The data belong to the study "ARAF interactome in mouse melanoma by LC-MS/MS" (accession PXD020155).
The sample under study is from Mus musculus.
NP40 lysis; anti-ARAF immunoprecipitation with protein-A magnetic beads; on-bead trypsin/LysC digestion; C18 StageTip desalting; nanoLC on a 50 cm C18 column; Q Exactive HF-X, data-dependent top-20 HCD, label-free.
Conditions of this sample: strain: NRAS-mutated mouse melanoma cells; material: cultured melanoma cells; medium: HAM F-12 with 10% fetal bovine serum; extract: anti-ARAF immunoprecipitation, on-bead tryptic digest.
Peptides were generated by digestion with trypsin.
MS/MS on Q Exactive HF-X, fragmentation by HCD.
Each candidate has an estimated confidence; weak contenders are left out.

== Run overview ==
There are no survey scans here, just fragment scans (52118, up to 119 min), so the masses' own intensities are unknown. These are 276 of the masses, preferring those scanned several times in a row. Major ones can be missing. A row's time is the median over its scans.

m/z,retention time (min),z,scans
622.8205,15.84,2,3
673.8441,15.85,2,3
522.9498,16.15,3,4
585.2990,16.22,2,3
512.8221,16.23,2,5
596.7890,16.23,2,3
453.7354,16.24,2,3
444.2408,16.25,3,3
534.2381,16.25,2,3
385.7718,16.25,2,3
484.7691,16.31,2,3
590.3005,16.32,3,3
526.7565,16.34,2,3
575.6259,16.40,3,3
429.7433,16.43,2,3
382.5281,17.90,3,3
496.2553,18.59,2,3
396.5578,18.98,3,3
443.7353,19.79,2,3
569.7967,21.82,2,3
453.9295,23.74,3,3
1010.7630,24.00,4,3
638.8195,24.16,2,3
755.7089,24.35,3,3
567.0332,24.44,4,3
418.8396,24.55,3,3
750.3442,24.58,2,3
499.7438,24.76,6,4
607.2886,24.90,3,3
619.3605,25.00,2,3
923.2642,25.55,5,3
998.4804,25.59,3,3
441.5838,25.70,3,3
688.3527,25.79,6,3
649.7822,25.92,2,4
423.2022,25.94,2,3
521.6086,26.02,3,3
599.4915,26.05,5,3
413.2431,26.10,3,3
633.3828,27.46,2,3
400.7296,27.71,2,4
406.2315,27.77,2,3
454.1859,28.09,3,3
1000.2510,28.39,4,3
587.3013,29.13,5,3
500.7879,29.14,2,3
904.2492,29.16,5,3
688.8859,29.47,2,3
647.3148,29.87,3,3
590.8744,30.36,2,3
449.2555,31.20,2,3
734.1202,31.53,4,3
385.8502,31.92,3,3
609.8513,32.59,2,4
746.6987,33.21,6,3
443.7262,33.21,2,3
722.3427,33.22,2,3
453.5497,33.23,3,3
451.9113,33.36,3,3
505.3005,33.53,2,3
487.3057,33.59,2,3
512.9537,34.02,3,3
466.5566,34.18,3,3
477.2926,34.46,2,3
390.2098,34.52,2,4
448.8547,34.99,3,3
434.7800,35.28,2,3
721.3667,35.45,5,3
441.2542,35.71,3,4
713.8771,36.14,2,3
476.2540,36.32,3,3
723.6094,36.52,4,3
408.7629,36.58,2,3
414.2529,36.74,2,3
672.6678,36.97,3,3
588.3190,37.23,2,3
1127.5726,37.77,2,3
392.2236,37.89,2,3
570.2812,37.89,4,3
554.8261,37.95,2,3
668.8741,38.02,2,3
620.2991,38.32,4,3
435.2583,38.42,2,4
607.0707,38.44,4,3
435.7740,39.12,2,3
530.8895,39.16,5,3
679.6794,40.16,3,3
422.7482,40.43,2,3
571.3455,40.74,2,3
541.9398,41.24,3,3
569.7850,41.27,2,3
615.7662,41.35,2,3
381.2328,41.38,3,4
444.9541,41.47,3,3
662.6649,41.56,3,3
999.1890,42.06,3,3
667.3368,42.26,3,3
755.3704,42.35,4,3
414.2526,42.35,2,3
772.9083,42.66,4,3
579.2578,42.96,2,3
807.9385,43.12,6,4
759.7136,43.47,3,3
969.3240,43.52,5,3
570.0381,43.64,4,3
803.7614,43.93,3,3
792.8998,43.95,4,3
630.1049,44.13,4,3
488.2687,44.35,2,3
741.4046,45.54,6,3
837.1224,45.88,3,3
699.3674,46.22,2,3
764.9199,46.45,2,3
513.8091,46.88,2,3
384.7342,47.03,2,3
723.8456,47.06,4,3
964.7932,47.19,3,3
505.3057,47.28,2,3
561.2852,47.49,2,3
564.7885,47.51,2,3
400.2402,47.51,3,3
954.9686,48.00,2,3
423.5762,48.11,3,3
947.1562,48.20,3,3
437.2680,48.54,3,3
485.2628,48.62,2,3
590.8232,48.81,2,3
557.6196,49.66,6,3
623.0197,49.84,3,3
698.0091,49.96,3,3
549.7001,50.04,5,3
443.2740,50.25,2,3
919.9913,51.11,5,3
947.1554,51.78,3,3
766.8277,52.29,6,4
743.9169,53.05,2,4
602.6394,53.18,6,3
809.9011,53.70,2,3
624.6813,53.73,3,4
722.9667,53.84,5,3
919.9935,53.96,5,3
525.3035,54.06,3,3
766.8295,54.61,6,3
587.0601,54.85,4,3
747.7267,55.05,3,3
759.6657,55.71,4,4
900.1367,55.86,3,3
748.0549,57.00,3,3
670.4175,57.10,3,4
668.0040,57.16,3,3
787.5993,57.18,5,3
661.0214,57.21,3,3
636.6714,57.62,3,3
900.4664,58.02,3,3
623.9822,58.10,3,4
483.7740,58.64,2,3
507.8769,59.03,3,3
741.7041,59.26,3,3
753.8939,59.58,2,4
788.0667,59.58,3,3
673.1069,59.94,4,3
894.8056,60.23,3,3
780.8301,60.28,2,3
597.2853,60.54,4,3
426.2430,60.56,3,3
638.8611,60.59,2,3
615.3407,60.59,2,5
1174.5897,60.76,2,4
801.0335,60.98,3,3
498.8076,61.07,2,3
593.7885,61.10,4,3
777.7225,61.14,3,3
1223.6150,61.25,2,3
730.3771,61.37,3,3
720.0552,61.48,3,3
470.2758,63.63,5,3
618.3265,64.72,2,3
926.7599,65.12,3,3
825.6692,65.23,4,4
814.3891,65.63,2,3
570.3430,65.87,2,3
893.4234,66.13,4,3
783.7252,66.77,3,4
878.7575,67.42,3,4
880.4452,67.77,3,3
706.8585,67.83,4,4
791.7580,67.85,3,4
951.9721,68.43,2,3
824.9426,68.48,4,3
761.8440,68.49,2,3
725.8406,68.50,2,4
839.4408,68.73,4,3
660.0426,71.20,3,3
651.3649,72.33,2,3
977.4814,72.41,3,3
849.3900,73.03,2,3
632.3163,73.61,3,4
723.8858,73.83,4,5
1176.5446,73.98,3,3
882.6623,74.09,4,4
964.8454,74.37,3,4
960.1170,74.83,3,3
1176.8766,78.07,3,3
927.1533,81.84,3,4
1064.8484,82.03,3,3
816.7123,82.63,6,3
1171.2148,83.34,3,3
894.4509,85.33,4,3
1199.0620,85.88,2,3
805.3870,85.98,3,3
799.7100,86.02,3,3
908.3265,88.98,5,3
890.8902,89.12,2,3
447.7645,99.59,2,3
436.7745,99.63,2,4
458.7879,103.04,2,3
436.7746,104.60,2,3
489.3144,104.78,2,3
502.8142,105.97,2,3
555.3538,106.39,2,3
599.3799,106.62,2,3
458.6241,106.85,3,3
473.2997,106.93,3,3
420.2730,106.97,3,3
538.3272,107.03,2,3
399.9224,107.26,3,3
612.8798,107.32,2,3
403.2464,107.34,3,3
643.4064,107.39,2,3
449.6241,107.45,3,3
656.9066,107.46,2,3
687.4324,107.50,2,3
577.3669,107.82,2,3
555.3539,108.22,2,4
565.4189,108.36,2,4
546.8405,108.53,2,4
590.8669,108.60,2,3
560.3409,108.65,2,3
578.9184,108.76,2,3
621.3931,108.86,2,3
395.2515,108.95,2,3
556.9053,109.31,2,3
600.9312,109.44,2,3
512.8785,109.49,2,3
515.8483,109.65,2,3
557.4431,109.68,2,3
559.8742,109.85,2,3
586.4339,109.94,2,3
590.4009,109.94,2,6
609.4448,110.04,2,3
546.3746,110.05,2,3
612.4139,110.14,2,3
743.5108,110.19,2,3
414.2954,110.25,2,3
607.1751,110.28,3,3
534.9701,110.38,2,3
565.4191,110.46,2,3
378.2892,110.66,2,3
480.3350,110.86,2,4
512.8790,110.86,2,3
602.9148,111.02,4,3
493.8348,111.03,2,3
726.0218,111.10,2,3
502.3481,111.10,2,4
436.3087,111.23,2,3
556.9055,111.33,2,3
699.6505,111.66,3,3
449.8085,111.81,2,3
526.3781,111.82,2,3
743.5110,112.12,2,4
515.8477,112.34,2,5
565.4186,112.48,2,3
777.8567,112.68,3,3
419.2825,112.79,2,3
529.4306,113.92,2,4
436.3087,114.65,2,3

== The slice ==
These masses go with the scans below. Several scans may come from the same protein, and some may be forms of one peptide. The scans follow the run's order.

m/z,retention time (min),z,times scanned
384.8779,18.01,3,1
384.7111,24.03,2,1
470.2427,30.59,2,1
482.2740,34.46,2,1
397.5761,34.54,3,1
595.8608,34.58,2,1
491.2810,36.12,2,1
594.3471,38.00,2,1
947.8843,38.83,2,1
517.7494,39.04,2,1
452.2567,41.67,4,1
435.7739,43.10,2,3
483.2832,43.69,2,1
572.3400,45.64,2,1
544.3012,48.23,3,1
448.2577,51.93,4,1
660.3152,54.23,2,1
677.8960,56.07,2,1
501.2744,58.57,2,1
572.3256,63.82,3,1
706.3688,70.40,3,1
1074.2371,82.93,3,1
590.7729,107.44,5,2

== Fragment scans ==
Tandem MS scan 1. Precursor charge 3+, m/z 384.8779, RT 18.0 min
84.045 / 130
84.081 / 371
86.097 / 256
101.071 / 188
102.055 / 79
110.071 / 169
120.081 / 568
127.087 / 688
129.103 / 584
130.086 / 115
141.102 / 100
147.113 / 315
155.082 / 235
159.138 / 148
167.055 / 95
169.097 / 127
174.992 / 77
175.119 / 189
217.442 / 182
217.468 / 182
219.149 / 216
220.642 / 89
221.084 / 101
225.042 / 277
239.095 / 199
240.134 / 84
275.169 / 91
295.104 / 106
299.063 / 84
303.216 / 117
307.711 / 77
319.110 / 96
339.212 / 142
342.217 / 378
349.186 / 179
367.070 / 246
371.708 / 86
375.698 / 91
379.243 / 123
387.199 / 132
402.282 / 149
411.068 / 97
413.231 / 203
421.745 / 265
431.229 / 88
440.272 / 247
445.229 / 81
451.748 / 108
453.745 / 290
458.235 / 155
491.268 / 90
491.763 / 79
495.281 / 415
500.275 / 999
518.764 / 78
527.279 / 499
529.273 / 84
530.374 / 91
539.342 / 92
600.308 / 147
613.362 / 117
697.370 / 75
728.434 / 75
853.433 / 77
Fragment ions: 147.113 (y1) | 303.216 (y2) | 402.282 (y3) | 530.374 (y4) | 339.212 (y5(2+)) | 453.745 (y7(2+)) | 527.279 (y8(2+)) | 129.103 (y1-H2O) | 130.086 (y1-NH3) | 421.745 (y7-CH4SO(2+)) | 445.229 (y7-NH3(2+)) | 495.281 (y8-CH4SO(2+)) | 518.764 (y8-NH3(2+)) | 219.149 (a2) | 84.081 (Imm-K-NH3) | 120.081 (Imm-F)
Candidates:
1. VFNDM[+15.9949]KVRK 99%

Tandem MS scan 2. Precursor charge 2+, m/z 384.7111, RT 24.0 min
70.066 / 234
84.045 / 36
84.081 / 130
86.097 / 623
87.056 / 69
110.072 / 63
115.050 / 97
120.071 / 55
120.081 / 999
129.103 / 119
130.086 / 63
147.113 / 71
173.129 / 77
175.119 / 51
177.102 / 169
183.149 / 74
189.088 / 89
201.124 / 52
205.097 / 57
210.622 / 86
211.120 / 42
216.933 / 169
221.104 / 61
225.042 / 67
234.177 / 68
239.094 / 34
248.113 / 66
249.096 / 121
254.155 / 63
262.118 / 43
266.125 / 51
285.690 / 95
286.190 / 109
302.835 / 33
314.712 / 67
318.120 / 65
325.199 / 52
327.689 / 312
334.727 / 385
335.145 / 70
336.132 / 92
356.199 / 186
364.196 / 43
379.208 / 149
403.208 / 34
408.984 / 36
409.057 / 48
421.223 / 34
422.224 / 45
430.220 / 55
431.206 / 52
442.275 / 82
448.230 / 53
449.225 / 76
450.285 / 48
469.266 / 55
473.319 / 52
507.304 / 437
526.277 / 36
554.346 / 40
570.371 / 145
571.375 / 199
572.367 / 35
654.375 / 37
Fragment ions: 147.113 (y1) | 450.285 (y3) | 507.304 (y4) | 254.155 (y4(2+)) | 654.375 (y5) | 327.689 (y5(2+)) | 356.199 (y6(2+)) | 115.050 (b2) | 262.118 (b3) | 129.103 (y1-H2O) | 130.086 (y1-NH3) | 286.190 (y2-NH3) | 87.056 (a2) | 84.081 (Imm-K-NH3) | 120.081 (Imm-F)
Candidates:
1. GGFGFRK 98%

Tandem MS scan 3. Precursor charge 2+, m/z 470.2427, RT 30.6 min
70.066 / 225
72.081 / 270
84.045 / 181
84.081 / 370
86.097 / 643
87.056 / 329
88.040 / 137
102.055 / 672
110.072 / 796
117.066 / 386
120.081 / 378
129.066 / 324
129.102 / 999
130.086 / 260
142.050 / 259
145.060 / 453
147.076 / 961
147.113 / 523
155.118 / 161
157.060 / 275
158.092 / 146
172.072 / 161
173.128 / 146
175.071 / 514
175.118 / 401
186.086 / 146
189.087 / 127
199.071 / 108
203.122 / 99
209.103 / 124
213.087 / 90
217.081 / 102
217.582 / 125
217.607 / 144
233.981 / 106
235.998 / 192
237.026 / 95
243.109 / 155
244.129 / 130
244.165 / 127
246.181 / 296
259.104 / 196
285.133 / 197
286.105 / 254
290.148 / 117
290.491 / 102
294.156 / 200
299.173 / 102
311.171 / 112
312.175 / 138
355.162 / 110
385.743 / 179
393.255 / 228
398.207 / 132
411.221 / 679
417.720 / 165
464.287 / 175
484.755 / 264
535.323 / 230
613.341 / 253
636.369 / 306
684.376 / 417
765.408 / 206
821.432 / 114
Fragment ions: 147.113 (y1) | 246.181 (y2) | 464.287 (y4) | 535.323 (y5) | 636.369 (y6) | 765.408 (y7) | 175.071 (b2) | 129.102 (y1-H2O) | 130.086 (y1-NH3) | 417.720 (y8-H2O(2+)) | 157.060 (b2-H2O) | 286.105 (b3-H2O) | 147.076 (a2) | 244.129 (internal TAA) | 290.148 (internal AAF) | 72.081 (Imm-V) | 84.045 (Imm-E-H2O) | 84.081 (Imm-K-NH3) | 102.055 (Imm-E) | 120.081 (Imm-F)
Candidates:
1. SSETAAFVK 99%
Further peaks fit a co-eluting peptide: SGNALFHASTLHR/3 at m/z 470.91, with 145.060 (b2) | 175.118 (y1) | 259.104 (b3) | 312.175 (y2) | 613.341 (y5) | 684.376 (y6) | 821.432 (y7)

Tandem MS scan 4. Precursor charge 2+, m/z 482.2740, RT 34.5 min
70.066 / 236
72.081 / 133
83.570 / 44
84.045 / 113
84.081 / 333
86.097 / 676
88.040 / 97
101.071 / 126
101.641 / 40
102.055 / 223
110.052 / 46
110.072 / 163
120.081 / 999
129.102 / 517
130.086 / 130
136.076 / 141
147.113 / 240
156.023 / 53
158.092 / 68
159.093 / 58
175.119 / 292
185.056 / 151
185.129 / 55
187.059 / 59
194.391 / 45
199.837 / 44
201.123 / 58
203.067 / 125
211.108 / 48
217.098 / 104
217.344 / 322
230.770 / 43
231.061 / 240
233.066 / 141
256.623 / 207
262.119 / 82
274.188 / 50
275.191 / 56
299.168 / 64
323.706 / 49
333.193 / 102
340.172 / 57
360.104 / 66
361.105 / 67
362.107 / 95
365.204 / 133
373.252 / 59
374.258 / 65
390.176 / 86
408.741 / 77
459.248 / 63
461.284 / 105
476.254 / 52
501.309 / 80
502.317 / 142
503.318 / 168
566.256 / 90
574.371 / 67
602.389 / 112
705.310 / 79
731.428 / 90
Fragment ions: 147.113 (y1) | 333.193 (y2) | 461.284 (y3) | 574.371 (y4) | 408.741 (y6(2+)) | 262.119 (b2) | 390.176 (b3) | 129.102 (y1-H2O) | 130.086 (y1-NH3) | 84.045 (Imm-Q-NH3) | 84.081 (Imm-K-NH3) | 86.097 (Imm-L/I) | 101.071 (Imm-Q) | 120.081 (Imm-F) | 159.093 (Imm-W)
Candidates:
1. FNQLKWK 95%

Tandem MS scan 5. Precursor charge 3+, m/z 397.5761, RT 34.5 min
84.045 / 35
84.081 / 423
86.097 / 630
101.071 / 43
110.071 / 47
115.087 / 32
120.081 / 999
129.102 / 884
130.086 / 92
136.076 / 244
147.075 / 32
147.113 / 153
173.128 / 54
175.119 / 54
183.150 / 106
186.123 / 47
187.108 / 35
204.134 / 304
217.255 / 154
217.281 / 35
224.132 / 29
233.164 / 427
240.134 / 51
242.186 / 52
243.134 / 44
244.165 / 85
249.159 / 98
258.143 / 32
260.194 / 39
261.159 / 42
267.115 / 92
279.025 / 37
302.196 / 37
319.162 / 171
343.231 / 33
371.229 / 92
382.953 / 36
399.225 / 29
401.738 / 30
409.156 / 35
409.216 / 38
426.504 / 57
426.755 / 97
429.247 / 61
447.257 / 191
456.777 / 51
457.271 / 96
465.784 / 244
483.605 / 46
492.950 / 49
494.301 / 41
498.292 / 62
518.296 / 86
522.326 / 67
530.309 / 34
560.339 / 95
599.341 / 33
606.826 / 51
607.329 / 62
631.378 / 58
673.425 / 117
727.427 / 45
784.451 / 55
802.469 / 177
Fragment ions: 147.113 (y1) | 204.134 (y2) | 319.162 (y3) | 447.257 (y4) | 224.132 (y4(2+)) | 560.339 (y5) | 673.425 (y6) | 802.469 (y7) | 401.738 (y7(2+)) | 465.784 (y8(2+)) | 522.326 (y9(2+)) | 261.159 (b2) | 518.296 (b4) | 631.378 (b5) | 494.301 (b8(2+)) | 129.102 (y1-H2O) | 130.086 (y1-NH3) | 187.108 (y2-NH3) | 429.247 (y4-H2O) | 784.451 (y7-H2O) | 456.777 (y8-H2O(2+)) | 457.271 (y8-NH3(2+)) | 186.123 (b3-H2O(2+)) | 233.164 (a2) | 240.134 (internal KE-H2O) | 242.186 (internal IK) | 243.134 (internal EL) | 258.143 (internal KE) | 371.229 (internal IKE) | 84.045 (Imm-E-H2O) | 84.081 (Imm-K-NH3) | 86.097 (Imm-L/I) | 120.081 (Imm-F)
Candidates:
1. FIKELIKDGK 99%

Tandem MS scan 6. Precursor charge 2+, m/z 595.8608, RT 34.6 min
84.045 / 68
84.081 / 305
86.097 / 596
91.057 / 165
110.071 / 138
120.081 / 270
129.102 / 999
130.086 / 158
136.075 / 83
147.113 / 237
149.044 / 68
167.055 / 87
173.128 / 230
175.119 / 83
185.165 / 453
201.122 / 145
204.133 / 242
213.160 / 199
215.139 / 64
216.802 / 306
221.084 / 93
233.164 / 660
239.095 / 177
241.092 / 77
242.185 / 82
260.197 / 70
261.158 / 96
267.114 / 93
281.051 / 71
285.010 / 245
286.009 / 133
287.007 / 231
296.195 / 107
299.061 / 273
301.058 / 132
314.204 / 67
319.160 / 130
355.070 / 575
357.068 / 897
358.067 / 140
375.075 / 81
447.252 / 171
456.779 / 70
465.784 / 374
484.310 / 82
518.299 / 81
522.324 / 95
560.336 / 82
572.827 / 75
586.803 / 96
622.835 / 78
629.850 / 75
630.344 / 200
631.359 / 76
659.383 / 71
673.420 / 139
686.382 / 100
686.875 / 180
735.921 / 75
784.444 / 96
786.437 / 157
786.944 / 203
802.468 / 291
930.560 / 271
Same neutral mass as scan 5, at another charge and at about the same time. Recurring here: that scan's y2, y3, y4, y5, y6, y7, y8(2+) and y9(2+).
Fragment ions: 147.113 (y1) | 204.133 (y2) | 319.160 (y3) | 447.252 (y4) | 560.336 (y5) | 673.420 (y6) | 802.468 (y7) | 930.560 (y8) | 465.784 (y8(2+)) | 522.324 (y9(2+)) | 261.158 (b2) | 518.299 (b4) | 129.102 (y1-H2O) | 130.086 (y1-NH3) | 784.444 (y7-H2O) | 456.779 (y8-H2O(2+)) | 233.164 (a2) | 484.310 (internal IKEL) | 84.045 (Imm-E-H2O) | 84.081 (Imm-K-NH3) | 86.097 (Imm-L/I) | 120.081 (Imm-F)
Candidates:
1. FIKELIKDGK 99%

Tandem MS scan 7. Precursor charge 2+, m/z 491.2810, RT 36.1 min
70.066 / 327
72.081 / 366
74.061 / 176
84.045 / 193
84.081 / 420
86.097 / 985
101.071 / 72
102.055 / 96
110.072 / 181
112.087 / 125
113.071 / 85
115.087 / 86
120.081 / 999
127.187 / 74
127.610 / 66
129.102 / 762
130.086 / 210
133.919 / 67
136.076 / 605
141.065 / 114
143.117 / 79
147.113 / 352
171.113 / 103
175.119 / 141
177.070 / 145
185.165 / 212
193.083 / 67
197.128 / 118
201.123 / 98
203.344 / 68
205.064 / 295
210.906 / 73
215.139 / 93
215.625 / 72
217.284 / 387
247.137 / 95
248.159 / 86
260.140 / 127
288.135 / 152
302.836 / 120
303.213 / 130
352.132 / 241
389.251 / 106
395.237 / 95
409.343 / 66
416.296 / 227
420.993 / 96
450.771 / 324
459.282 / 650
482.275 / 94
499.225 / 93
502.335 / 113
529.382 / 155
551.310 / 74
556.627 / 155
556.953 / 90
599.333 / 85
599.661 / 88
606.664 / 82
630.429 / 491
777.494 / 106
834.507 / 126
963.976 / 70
Fragment ions: 147.113 (y1) | 303.213 (y2) | 416.296 (y3) | 529.382 (y4) | 630.429 (y5) | 777.494 (y6) | 389.251 (y6(2+)) | 205.064 (b2) | 352.132 (b3) | 129.102 (y1-H2O) | 130.086 (y1-NH3) | 141.065 (b2-CH4SO) | 288.135 (b3-CH4SO) | 177.070 (a2) | 459.282 (prec-CH4SO(2+)) | 482.275 (prec-H2O(2+)) | 74.061 (Imm-T) | 84.081 (Imm-K-NH3) | 86.097 (Imm-L/I) | 112.087 (Imm-R-NH3) | 120.081 (Imm-F)
Candidates:
1. M[+15.9949]GFTILRK 99%

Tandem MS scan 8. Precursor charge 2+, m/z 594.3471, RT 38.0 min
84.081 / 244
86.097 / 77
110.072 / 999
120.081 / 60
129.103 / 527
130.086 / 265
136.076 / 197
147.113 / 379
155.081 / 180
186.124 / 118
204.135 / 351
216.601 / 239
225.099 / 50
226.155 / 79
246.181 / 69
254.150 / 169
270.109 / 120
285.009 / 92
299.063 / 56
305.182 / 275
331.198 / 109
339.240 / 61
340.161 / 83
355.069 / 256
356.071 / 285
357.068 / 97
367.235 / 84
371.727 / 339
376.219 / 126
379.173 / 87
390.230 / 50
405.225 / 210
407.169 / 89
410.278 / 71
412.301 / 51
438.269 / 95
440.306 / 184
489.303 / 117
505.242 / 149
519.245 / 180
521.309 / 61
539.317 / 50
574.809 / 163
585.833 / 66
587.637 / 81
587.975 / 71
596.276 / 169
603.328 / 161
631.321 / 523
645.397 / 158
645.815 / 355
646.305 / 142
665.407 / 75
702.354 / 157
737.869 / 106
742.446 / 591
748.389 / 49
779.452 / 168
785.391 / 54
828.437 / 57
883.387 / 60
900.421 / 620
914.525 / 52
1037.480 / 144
Fragment ions: 147.113 (y1) | 246.181 (y2) | 748.389 (y6) | 440.306 (b4) | 665.407 (b6) | 779.452 (b7) | 390.230 (b7(2+)) | 129.103 (y1-H2O) | 130.086 (y1-NH3) | 412.301 (a4) | 585.833 (prec-NH3(2+)) | 84.081 (Imm-K-NH3) | 86.097 (Imm-L/I) | 136.076 (Imm-Y)
Candidates:
1. RGLIPQNYVK 90%
Further peaks fit a co-eluting peptide: RTFPEPGDHPGVLATGK/3 at m/z 593.64, with 204.135 (y2) | 305.182 (y3) | 376.219 (y4) | 405.225 (b3) | 489.303 (y5) | 631.321 (b5) | 645.397 (y7) | 742.446 (y8) | 785.391 (b7) | 900.421 (b8) | 1037.480 (b9)

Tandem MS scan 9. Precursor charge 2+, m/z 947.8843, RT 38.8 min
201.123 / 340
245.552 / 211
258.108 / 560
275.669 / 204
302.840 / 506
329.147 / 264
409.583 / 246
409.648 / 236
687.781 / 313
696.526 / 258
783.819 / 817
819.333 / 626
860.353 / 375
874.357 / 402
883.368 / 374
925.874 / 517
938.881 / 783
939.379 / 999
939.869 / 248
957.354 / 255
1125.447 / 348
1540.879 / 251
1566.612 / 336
Fragment ions: 957.354 (y9) | 1125.447 (y11) | 1566.612 (y15) | 258.108 (b3) | 329.147 (b4) | 938.881 (prec-H2O(2+)) | 939.379 (prec-NH3(2+))
Candidates:
1. AGEAPTENPAPATEQSSAE plus a calcium ion in place of two protons (+37.947 Da), site not determined 40%

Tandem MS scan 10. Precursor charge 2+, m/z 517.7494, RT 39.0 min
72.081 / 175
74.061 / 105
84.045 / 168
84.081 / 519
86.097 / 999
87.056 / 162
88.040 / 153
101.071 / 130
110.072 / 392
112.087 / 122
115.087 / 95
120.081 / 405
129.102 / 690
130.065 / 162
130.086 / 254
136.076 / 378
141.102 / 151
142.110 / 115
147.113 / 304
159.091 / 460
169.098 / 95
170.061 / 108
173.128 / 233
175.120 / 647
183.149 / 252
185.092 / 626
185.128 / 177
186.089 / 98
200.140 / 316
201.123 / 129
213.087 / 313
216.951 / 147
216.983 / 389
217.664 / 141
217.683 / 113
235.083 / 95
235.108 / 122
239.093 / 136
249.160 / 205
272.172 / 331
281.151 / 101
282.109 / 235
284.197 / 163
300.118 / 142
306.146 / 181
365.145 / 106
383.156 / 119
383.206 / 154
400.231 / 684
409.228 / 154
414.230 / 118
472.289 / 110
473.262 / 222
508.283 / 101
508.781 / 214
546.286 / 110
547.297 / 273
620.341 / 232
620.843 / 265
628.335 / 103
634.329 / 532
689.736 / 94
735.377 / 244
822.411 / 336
Fragment ions: no ion series assigned
Candidates: unassigned

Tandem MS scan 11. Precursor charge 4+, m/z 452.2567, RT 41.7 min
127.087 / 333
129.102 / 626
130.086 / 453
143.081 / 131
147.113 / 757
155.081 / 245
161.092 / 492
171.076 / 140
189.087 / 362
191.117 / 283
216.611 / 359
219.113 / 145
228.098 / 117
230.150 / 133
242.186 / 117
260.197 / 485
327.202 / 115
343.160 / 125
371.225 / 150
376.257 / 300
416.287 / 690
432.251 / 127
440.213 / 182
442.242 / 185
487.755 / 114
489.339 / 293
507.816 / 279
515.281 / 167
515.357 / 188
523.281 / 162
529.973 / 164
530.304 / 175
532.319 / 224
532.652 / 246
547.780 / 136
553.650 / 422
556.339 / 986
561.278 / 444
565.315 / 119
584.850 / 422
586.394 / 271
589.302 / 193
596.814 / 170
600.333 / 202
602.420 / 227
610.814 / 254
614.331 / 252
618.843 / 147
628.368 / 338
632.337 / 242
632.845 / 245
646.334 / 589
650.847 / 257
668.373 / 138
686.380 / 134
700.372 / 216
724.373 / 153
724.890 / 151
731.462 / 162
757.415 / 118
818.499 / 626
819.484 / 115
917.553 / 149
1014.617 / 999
Fragment ions: 147.113 (y1) | 260.197 (y2) | 416.287 (y4) | 515.357 (y5) | 586.394 (y6) | 529.973 (y14(3+)) | 553.650 (y15(3+)) | 219.113 (b2) | 589.302 (b5) | 561.278 (b9(2+)) | 610.814 (b10(2+)) | 646.334 (b11(2+)) | 724.373 (b13(2+)) | 129.102 (y1-H2O) | 130.086 (y1-NH3) | 242.186 (y2-H2O) | 191.117 (a2) | 327.202 (internal VAVG) | 442.242 (internal AVRD) | 530.304 (y14(3+) isotope)
Candidates:
1. FAVRDM[+15.9949]RQTVAVGVIK 99%

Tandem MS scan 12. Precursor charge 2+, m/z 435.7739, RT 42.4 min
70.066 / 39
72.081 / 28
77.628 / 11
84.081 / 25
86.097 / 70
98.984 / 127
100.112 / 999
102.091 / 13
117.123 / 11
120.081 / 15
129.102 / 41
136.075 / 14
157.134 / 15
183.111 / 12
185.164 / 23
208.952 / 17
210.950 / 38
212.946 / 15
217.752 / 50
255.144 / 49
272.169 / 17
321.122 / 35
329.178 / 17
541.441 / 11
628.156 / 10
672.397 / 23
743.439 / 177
Fragment ions: no ion series assigned
Candidates: unassigned

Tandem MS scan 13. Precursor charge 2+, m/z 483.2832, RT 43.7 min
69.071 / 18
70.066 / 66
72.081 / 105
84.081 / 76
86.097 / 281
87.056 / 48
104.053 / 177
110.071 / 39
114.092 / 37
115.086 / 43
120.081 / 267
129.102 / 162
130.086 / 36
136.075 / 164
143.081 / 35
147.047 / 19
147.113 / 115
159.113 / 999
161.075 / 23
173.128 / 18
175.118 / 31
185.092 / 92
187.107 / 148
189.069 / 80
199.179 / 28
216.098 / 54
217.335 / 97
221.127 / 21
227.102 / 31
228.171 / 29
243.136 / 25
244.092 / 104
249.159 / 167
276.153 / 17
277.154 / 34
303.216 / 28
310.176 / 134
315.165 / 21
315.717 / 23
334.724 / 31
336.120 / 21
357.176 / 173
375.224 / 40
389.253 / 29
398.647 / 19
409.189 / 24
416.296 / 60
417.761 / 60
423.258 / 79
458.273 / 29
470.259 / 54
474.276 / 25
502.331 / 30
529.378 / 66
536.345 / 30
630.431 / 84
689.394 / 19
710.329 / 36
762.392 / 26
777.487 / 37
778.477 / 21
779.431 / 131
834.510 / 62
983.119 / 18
Against scan 7, the neutral mass is about 16.00 Da lighter. Shared peaks include scan 7's y1, y2, y3, y4, y5, y6 and y6(2+). Moved by the same mass: scan 7's b2 to 189.069.
Fragment ions: 147.113 (y1) | 303.216 (y2) | 416.296 (y3) | 529.378 (y4) | 630.431 (y5) | 315.717 (y5(2+)) | 777.487 (y6) | 389.253 (y6(2+)) | 834.510 (y7) | 417.761 (y7(2+)) | 189.069 (b2) | 129.102 (y1-H2O) | 130.086 (y1-NH3) | 161.075 (a2) | 474.276 (prec-H2O(2+)) | 84.081 (Imm-K-NH3) | 86.097 (Imm-L/I) | 104.053 (Imm-M) | 120.081 (Imm-F)
Candidates:
1. MGFTILRK 99%

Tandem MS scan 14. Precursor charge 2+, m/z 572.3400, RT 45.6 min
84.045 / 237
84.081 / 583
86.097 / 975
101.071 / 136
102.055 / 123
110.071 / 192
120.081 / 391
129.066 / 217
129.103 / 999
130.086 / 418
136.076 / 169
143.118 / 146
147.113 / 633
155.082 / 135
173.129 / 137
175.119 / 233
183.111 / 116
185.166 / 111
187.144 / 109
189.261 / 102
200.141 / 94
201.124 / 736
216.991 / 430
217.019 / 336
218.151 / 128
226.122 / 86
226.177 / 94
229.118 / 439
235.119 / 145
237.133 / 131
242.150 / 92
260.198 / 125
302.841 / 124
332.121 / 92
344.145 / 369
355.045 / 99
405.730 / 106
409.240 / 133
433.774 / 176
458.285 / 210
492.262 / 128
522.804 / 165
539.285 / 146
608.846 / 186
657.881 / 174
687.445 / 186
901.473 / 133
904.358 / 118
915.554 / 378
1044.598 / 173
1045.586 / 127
Fragment ions: 147.113 (y1) | 260.198 (y2) | 687.445 (y6) | 915.554 (y8) | 458.285 (y8(2+)) | 1044.598 (y9) | 522.804 (y9(2+)) | 229.118 (b2) | 344.145 (b3) | 129.103 (y1-H2O) | 130.086 (y1-NH3) | 201.124 (a2) | 84.045 (Imm-E-H2O) | 84.081 (Imm-K-NH3) | 86.097 (Imm-L/I) | 102.055 (Imm-E)
Candidates:
1. VEDLARISLK 99%

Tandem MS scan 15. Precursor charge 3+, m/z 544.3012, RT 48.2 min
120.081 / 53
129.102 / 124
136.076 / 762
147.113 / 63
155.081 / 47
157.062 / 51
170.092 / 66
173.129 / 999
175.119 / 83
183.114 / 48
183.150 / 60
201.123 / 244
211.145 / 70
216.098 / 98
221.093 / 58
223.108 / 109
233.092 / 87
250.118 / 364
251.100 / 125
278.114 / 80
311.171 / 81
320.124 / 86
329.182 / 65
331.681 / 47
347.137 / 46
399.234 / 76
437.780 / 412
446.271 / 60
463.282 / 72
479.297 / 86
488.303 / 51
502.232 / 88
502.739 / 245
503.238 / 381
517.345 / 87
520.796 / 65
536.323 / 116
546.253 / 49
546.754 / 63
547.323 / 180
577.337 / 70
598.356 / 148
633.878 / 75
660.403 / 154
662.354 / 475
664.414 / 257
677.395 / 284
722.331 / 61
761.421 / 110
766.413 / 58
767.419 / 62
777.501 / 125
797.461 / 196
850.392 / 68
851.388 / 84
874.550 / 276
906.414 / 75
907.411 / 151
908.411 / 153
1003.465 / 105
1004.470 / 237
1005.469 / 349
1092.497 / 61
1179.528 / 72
Fragment ions: 175.119 (y1) | 446.271 (y4) | 547.323 (y5) | 660.403 (y6) | 797.461 (y7) | 399.234 (y7(2+)) | 463.282 (y8(2+)) | 520.796 (y9(2+)) | 577.337 (y10(2+)) | 633.878 (y11(2+)) | 677.395 (y12(2+)) | 278.114 (b2) | 347.137 (b3-H2O) | 250.118 (a2) | 136.076 (Imm-Y)
Candidates:
1. NYSLIDKHLTLSAR 99%

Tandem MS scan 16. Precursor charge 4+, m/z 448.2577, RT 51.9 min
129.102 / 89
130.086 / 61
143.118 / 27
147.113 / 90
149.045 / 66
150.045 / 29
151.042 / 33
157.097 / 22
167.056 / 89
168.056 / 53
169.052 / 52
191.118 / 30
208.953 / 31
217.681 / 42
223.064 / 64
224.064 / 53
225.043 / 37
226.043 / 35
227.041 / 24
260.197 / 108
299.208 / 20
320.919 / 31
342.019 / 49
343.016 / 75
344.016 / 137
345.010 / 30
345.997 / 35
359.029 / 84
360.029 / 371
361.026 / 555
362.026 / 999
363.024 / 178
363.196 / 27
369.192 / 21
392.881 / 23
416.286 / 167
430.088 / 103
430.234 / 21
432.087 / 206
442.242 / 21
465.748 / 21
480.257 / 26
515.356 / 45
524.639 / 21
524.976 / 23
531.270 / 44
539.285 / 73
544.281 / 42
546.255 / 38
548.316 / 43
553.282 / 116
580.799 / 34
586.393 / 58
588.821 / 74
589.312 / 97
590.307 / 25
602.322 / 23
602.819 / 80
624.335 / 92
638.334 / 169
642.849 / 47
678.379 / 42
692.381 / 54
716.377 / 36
Relative to scan 11, the neutral mass is about 16.00 Da lighter. Shared peaks include scan 11's b5, y1, y2, y4, y5 and y6. Moved by the same mass, divided by the ion's charge: scan 11's b9(2+) to 553.282, b10(2+) to 602.819, b11(2+) to 638.334, b13(2+) to 716.377, y14(3+) to 524.639.
Fragment ions: 147.113 (y1) | 260.197 (y2) | 416.286 (y4) | 515.356 (y5) | 586.393 (y6) | 524.639 (y14(3+)) | 548.316 (y15(3+)) | 589.312 (b5) | 553.282 (b9(2+)) | 369.192 (b9(3+)) | 602.819 (b10(2+)) | 638.334 (b11(2+)) | 716.377 (b13(2+)) | 129.102 (y1-H2O) | 130.086 (y1-NH3) | 544.281 (b9-H2O(2+)) | 191.118 (a2) | 442.242 (internal AVRD) | 524.976 (y14(3+) isotope)
Candidates:
1. FAVRDMRQTVAVGVIK 99%

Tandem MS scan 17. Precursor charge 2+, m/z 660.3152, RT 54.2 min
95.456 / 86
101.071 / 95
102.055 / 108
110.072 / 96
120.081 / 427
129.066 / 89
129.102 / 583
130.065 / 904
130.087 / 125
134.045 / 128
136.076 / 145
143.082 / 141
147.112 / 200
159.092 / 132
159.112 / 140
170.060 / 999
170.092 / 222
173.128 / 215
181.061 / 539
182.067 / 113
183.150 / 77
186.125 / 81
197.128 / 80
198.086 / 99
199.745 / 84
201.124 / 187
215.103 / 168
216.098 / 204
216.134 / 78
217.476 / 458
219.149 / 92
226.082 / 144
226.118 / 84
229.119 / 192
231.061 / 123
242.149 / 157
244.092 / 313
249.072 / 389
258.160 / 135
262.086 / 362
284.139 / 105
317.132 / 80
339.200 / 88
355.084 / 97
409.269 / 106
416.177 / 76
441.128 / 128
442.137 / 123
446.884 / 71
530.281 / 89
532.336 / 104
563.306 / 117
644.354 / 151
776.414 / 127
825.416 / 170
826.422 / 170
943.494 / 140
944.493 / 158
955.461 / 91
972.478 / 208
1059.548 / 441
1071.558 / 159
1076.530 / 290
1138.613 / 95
Fragment ions: 134.045 (y1) | 249.072 (y2) | 1076.530 (y10) | 244.092 (b2) | 825.416 (b8) | 972.478 (b9) | 1071.558 (b10) | 231.061 (y2-H2O) | 226.082 (b2-H2O) | 955.461 (b9-NH3) | 216.098 (a2) | 944.493 (a9) | 102.055 (Imm-E) | 120.081 (Imm-F) | 826.422 (b8 isotope)
Candidates:
1. NEGPGRLTFVDD 90%

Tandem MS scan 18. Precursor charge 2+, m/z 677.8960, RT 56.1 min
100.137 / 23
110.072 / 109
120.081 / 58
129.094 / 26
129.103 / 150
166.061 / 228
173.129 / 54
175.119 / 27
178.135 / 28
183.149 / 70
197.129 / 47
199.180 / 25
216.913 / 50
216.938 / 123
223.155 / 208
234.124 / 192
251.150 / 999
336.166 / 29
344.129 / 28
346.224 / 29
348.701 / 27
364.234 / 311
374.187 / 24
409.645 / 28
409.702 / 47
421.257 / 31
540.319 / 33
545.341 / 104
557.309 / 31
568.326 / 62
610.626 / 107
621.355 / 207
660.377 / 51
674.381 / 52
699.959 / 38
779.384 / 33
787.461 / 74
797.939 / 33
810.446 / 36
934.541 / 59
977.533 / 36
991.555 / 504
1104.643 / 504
Fragment ions: 545.341 (y4) | 674.381 (y5) | 787.461 (y6) | 934.541 (y7) | 991.555 (y8) | 1104.643 (y9) | 621.355 (y10(2+)) | 251.150 (b2) | 364.234 (b3) | 421.257 (b4) | 568.326 (b5) | 810.446 (b7) | 540.319 (b9(2+)) | 129.103 (y1-H2O) | 346.224 (b3-H2O) | 223.155 (a2) | 110.072 (Imm-H) | 120.081 (Imm-F)
Candidates:
1. LHLGFIEIREK 99%

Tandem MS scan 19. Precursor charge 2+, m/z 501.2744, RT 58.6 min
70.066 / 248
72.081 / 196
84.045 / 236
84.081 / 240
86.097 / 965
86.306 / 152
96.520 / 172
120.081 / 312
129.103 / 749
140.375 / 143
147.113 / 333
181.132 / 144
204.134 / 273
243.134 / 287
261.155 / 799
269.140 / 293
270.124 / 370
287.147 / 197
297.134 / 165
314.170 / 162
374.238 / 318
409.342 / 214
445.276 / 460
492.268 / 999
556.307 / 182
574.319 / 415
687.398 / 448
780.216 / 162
Fragment ions: 147.113 (y1) | 204.134 (y2) | 261.155 (y3) | 374.238 (y4) | 445.276 (y5) | 574.319 (y6) | 687.398 (y7) | 129.103 (y1-H2O) | 556.307 (y6-H2O) | 297.134 (b2-H2O) | 287.147 (a2) | 492.268 (prec-H2O(2+)) | 243.134 (internal LE) | 314.170 (internal LEA) | 84.045 (Imm-E-H2O) | 84.081 (Imm-K-NH3) | 86.097 (Imm-L/I)
Candidates:
1. QWLEALGGK 99%

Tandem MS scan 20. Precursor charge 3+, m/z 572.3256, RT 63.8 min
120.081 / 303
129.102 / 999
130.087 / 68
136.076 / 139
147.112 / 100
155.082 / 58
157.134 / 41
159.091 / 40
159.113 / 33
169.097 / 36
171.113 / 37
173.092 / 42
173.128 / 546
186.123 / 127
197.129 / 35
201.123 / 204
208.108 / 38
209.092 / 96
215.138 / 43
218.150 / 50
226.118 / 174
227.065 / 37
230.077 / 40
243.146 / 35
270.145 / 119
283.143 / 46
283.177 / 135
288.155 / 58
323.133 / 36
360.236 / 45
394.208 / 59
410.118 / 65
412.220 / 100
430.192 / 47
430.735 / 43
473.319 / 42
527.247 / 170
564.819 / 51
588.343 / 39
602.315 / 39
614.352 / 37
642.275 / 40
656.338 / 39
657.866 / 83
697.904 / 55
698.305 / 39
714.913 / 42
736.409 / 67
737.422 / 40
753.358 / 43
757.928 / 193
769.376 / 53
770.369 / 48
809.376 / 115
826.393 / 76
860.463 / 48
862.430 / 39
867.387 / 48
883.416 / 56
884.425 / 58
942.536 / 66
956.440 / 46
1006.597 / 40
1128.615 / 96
Fragment ions: 147.112 (y1) | 360.236 (y3) | 473.319 (y4) | 942.536 (y8) | 1128.615 (y9) | 564.819 (y9(2+)) | 614.352 (y10(2+)) | 657.866 (y11(2+)) | 757.928 (y13(2+)) | 201.123 (b2) | 288.155 (b3) | 129.102 (y1-H2O) | 130.087 (y1-NH3) | 270.145 (b3-H2O) | 173.128 (a2) | 159.091 (Imm-W)
Candidates:
1. SLSLSVWNQQVLGRK 99%

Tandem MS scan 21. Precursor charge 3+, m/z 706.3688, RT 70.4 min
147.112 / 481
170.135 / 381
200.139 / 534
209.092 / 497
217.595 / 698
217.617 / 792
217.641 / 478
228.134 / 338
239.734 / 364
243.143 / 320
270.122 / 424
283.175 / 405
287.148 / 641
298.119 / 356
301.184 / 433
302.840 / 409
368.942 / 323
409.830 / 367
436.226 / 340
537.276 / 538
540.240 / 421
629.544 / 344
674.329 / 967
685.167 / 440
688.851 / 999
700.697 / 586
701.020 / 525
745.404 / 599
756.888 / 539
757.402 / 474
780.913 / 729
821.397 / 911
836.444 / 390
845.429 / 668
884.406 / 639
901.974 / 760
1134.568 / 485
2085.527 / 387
Fragment ions: 436.226 (y3) | 537.276 (y4) | 674.329 (y5) | 821.397 (y6) | 1134.568 (y9) | 688.851 (y12(2+)) | 745.404 (y13(2+)) | 780.913 (y14(2+)) | 845.429 (y15(2+)) | 901.974 (y16(2+)) | 298.119 (b2-NH3) | 540.240 (b4-NH3) | 287.148 (a2) | 700.697 (prec-NH3(3+)) | 228.134 (internal LGG) | 243.143 (internal GGK)
Candidates:
1. QWLEALGGKEALFHTFNR 99%

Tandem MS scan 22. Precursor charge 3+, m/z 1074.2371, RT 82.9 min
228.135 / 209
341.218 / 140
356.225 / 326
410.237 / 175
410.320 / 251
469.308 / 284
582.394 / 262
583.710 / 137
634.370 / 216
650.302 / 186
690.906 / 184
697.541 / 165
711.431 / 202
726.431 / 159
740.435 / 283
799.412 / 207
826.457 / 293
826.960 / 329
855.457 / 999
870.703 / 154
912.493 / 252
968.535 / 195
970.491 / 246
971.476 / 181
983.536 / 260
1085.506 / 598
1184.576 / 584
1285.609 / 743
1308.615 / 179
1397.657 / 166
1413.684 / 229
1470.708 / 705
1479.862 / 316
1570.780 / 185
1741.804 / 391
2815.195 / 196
Fragment ions: 855.457 (y7) | 970.491 (y8) | 1085.506 (y9) | 1184.576 (y10) | 1285.609 (y11) | 1413.684 (y12) | 1470.708 (y13) | 1741.804 (y16) | 356.225 (b3) | 469.308 (b4) | 582.394 (b5) | 711.431 (b6) | 634.370 (b11(2+)) | 690.906 (b12(2+)) | 1479.862 (b13) | 740.435 (b13(2+)) | 826.457 (b15(2+)) | 968.535 (b18(2+)) | 228.135 (internal NI) | 341.218 (internal NII) | 826.960 (b15(2+) isotope)
Candidates:
1. KNIILEEGKEILVGDVGQTVDDPYTTFVK 99%

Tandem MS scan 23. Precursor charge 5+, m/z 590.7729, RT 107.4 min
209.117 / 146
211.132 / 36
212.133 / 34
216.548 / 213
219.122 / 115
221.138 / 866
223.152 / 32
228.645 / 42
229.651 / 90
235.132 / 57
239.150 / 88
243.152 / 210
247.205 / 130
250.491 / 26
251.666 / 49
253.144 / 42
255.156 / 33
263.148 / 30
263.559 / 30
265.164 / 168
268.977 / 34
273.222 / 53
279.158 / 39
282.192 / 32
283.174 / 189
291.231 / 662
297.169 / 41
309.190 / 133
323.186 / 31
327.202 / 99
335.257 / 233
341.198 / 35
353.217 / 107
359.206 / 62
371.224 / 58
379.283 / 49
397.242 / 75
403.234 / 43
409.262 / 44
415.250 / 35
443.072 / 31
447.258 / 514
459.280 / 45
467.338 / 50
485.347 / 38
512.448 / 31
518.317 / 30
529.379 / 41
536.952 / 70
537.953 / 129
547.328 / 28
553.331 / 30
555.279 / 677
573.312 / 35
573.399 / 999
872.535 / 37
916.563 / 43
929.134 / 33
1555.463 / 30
Fragment ions: no ion series assigned
Candidates: no confident match

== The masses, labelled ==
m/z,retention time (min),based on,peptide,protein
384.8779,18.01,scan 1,VFNDM[+15.9949]KVRK,Cfl1 (or a close relative)
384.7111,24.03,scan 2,GGFGFRK,Eif4h
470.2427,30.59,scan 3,SSETAAFVK,Scpep1
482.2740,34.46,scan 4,FNQLKWK,Scpep1
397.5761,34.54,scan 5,FIKELIKDGK,Arhgap10 (or a close relative)
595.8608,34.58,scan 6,FIKELIKDGK,Arhgap10 (or a close relative)
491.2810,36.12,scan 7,M[+15.9949]GFTILRK,Arhgap10
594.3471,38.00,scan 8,RGLIPQNYVK,Arhgap10
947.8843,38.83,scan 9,AGEAPTENPAPATEQSSAE with a calcium ion in place of two protons (+37.947 Da) (unlocalised) (only a guess),"Ybx3, if the peptide is right"
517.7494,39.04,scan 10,unknown,-
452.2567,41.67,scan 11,FAVRDM[+15.9949]RQTVAVGVIK,Eef1a1 (or a close relative)
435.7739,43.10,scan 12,unknown,-
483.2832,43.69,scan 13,MGFTILRK,Arhgap10
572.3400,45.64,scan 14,VEDLARISLK,Ddx18
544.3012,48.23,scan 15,NYSLIDKHLTLSAR,Arhgap10
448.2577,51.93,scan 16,FAVRDMRQTVAVGVIK,Eef1a1 (or a close relative)
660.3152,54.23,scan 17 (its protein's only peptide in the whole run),NEGPGRLTFVDD,Dnajc25 (rests on one peptide)
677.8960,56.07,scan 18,LHLGFIEIREK,Luc7l2
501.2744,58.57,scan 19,QWLEALGGK,Arhgap10
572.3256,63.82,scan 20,SLSLSVWNQQVLGRK,Med14
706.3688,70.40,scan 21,QWLEALGGKEALFHTFNR,Arhgap10
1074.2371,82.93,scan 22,KNIILEEGKEILVGDVGQTVDDPYTTFVK,Cfl1
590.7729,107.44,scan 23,unknown,-

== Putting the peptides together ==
- Scans 1 and 22: 2 peptides of Cofilin-1 (Cfl1, P18760). These scans cover residues 14-22 and 45-73 of its 166 residues. 1 of the peptides could also come from a close relative.
- Scans 3 and 4: 2 peptides of Retinoid-inducible serine carboxypeptidase (Scpep1, Q920A5). These scans cover residues 394-400 and 408-416 of its 452 residues.
- Scans 5, 6, 7, 8, 13, 15, 19 and 21: 6 peptides of Rho GTPase-activating protein 10 (Arhgap10, Q6Y5D8). These scans cover residues 35-44, 141-154, 362-379, 394-401 and 775-784 of its 786 residues. 1 of the peptides could also come from a close relative.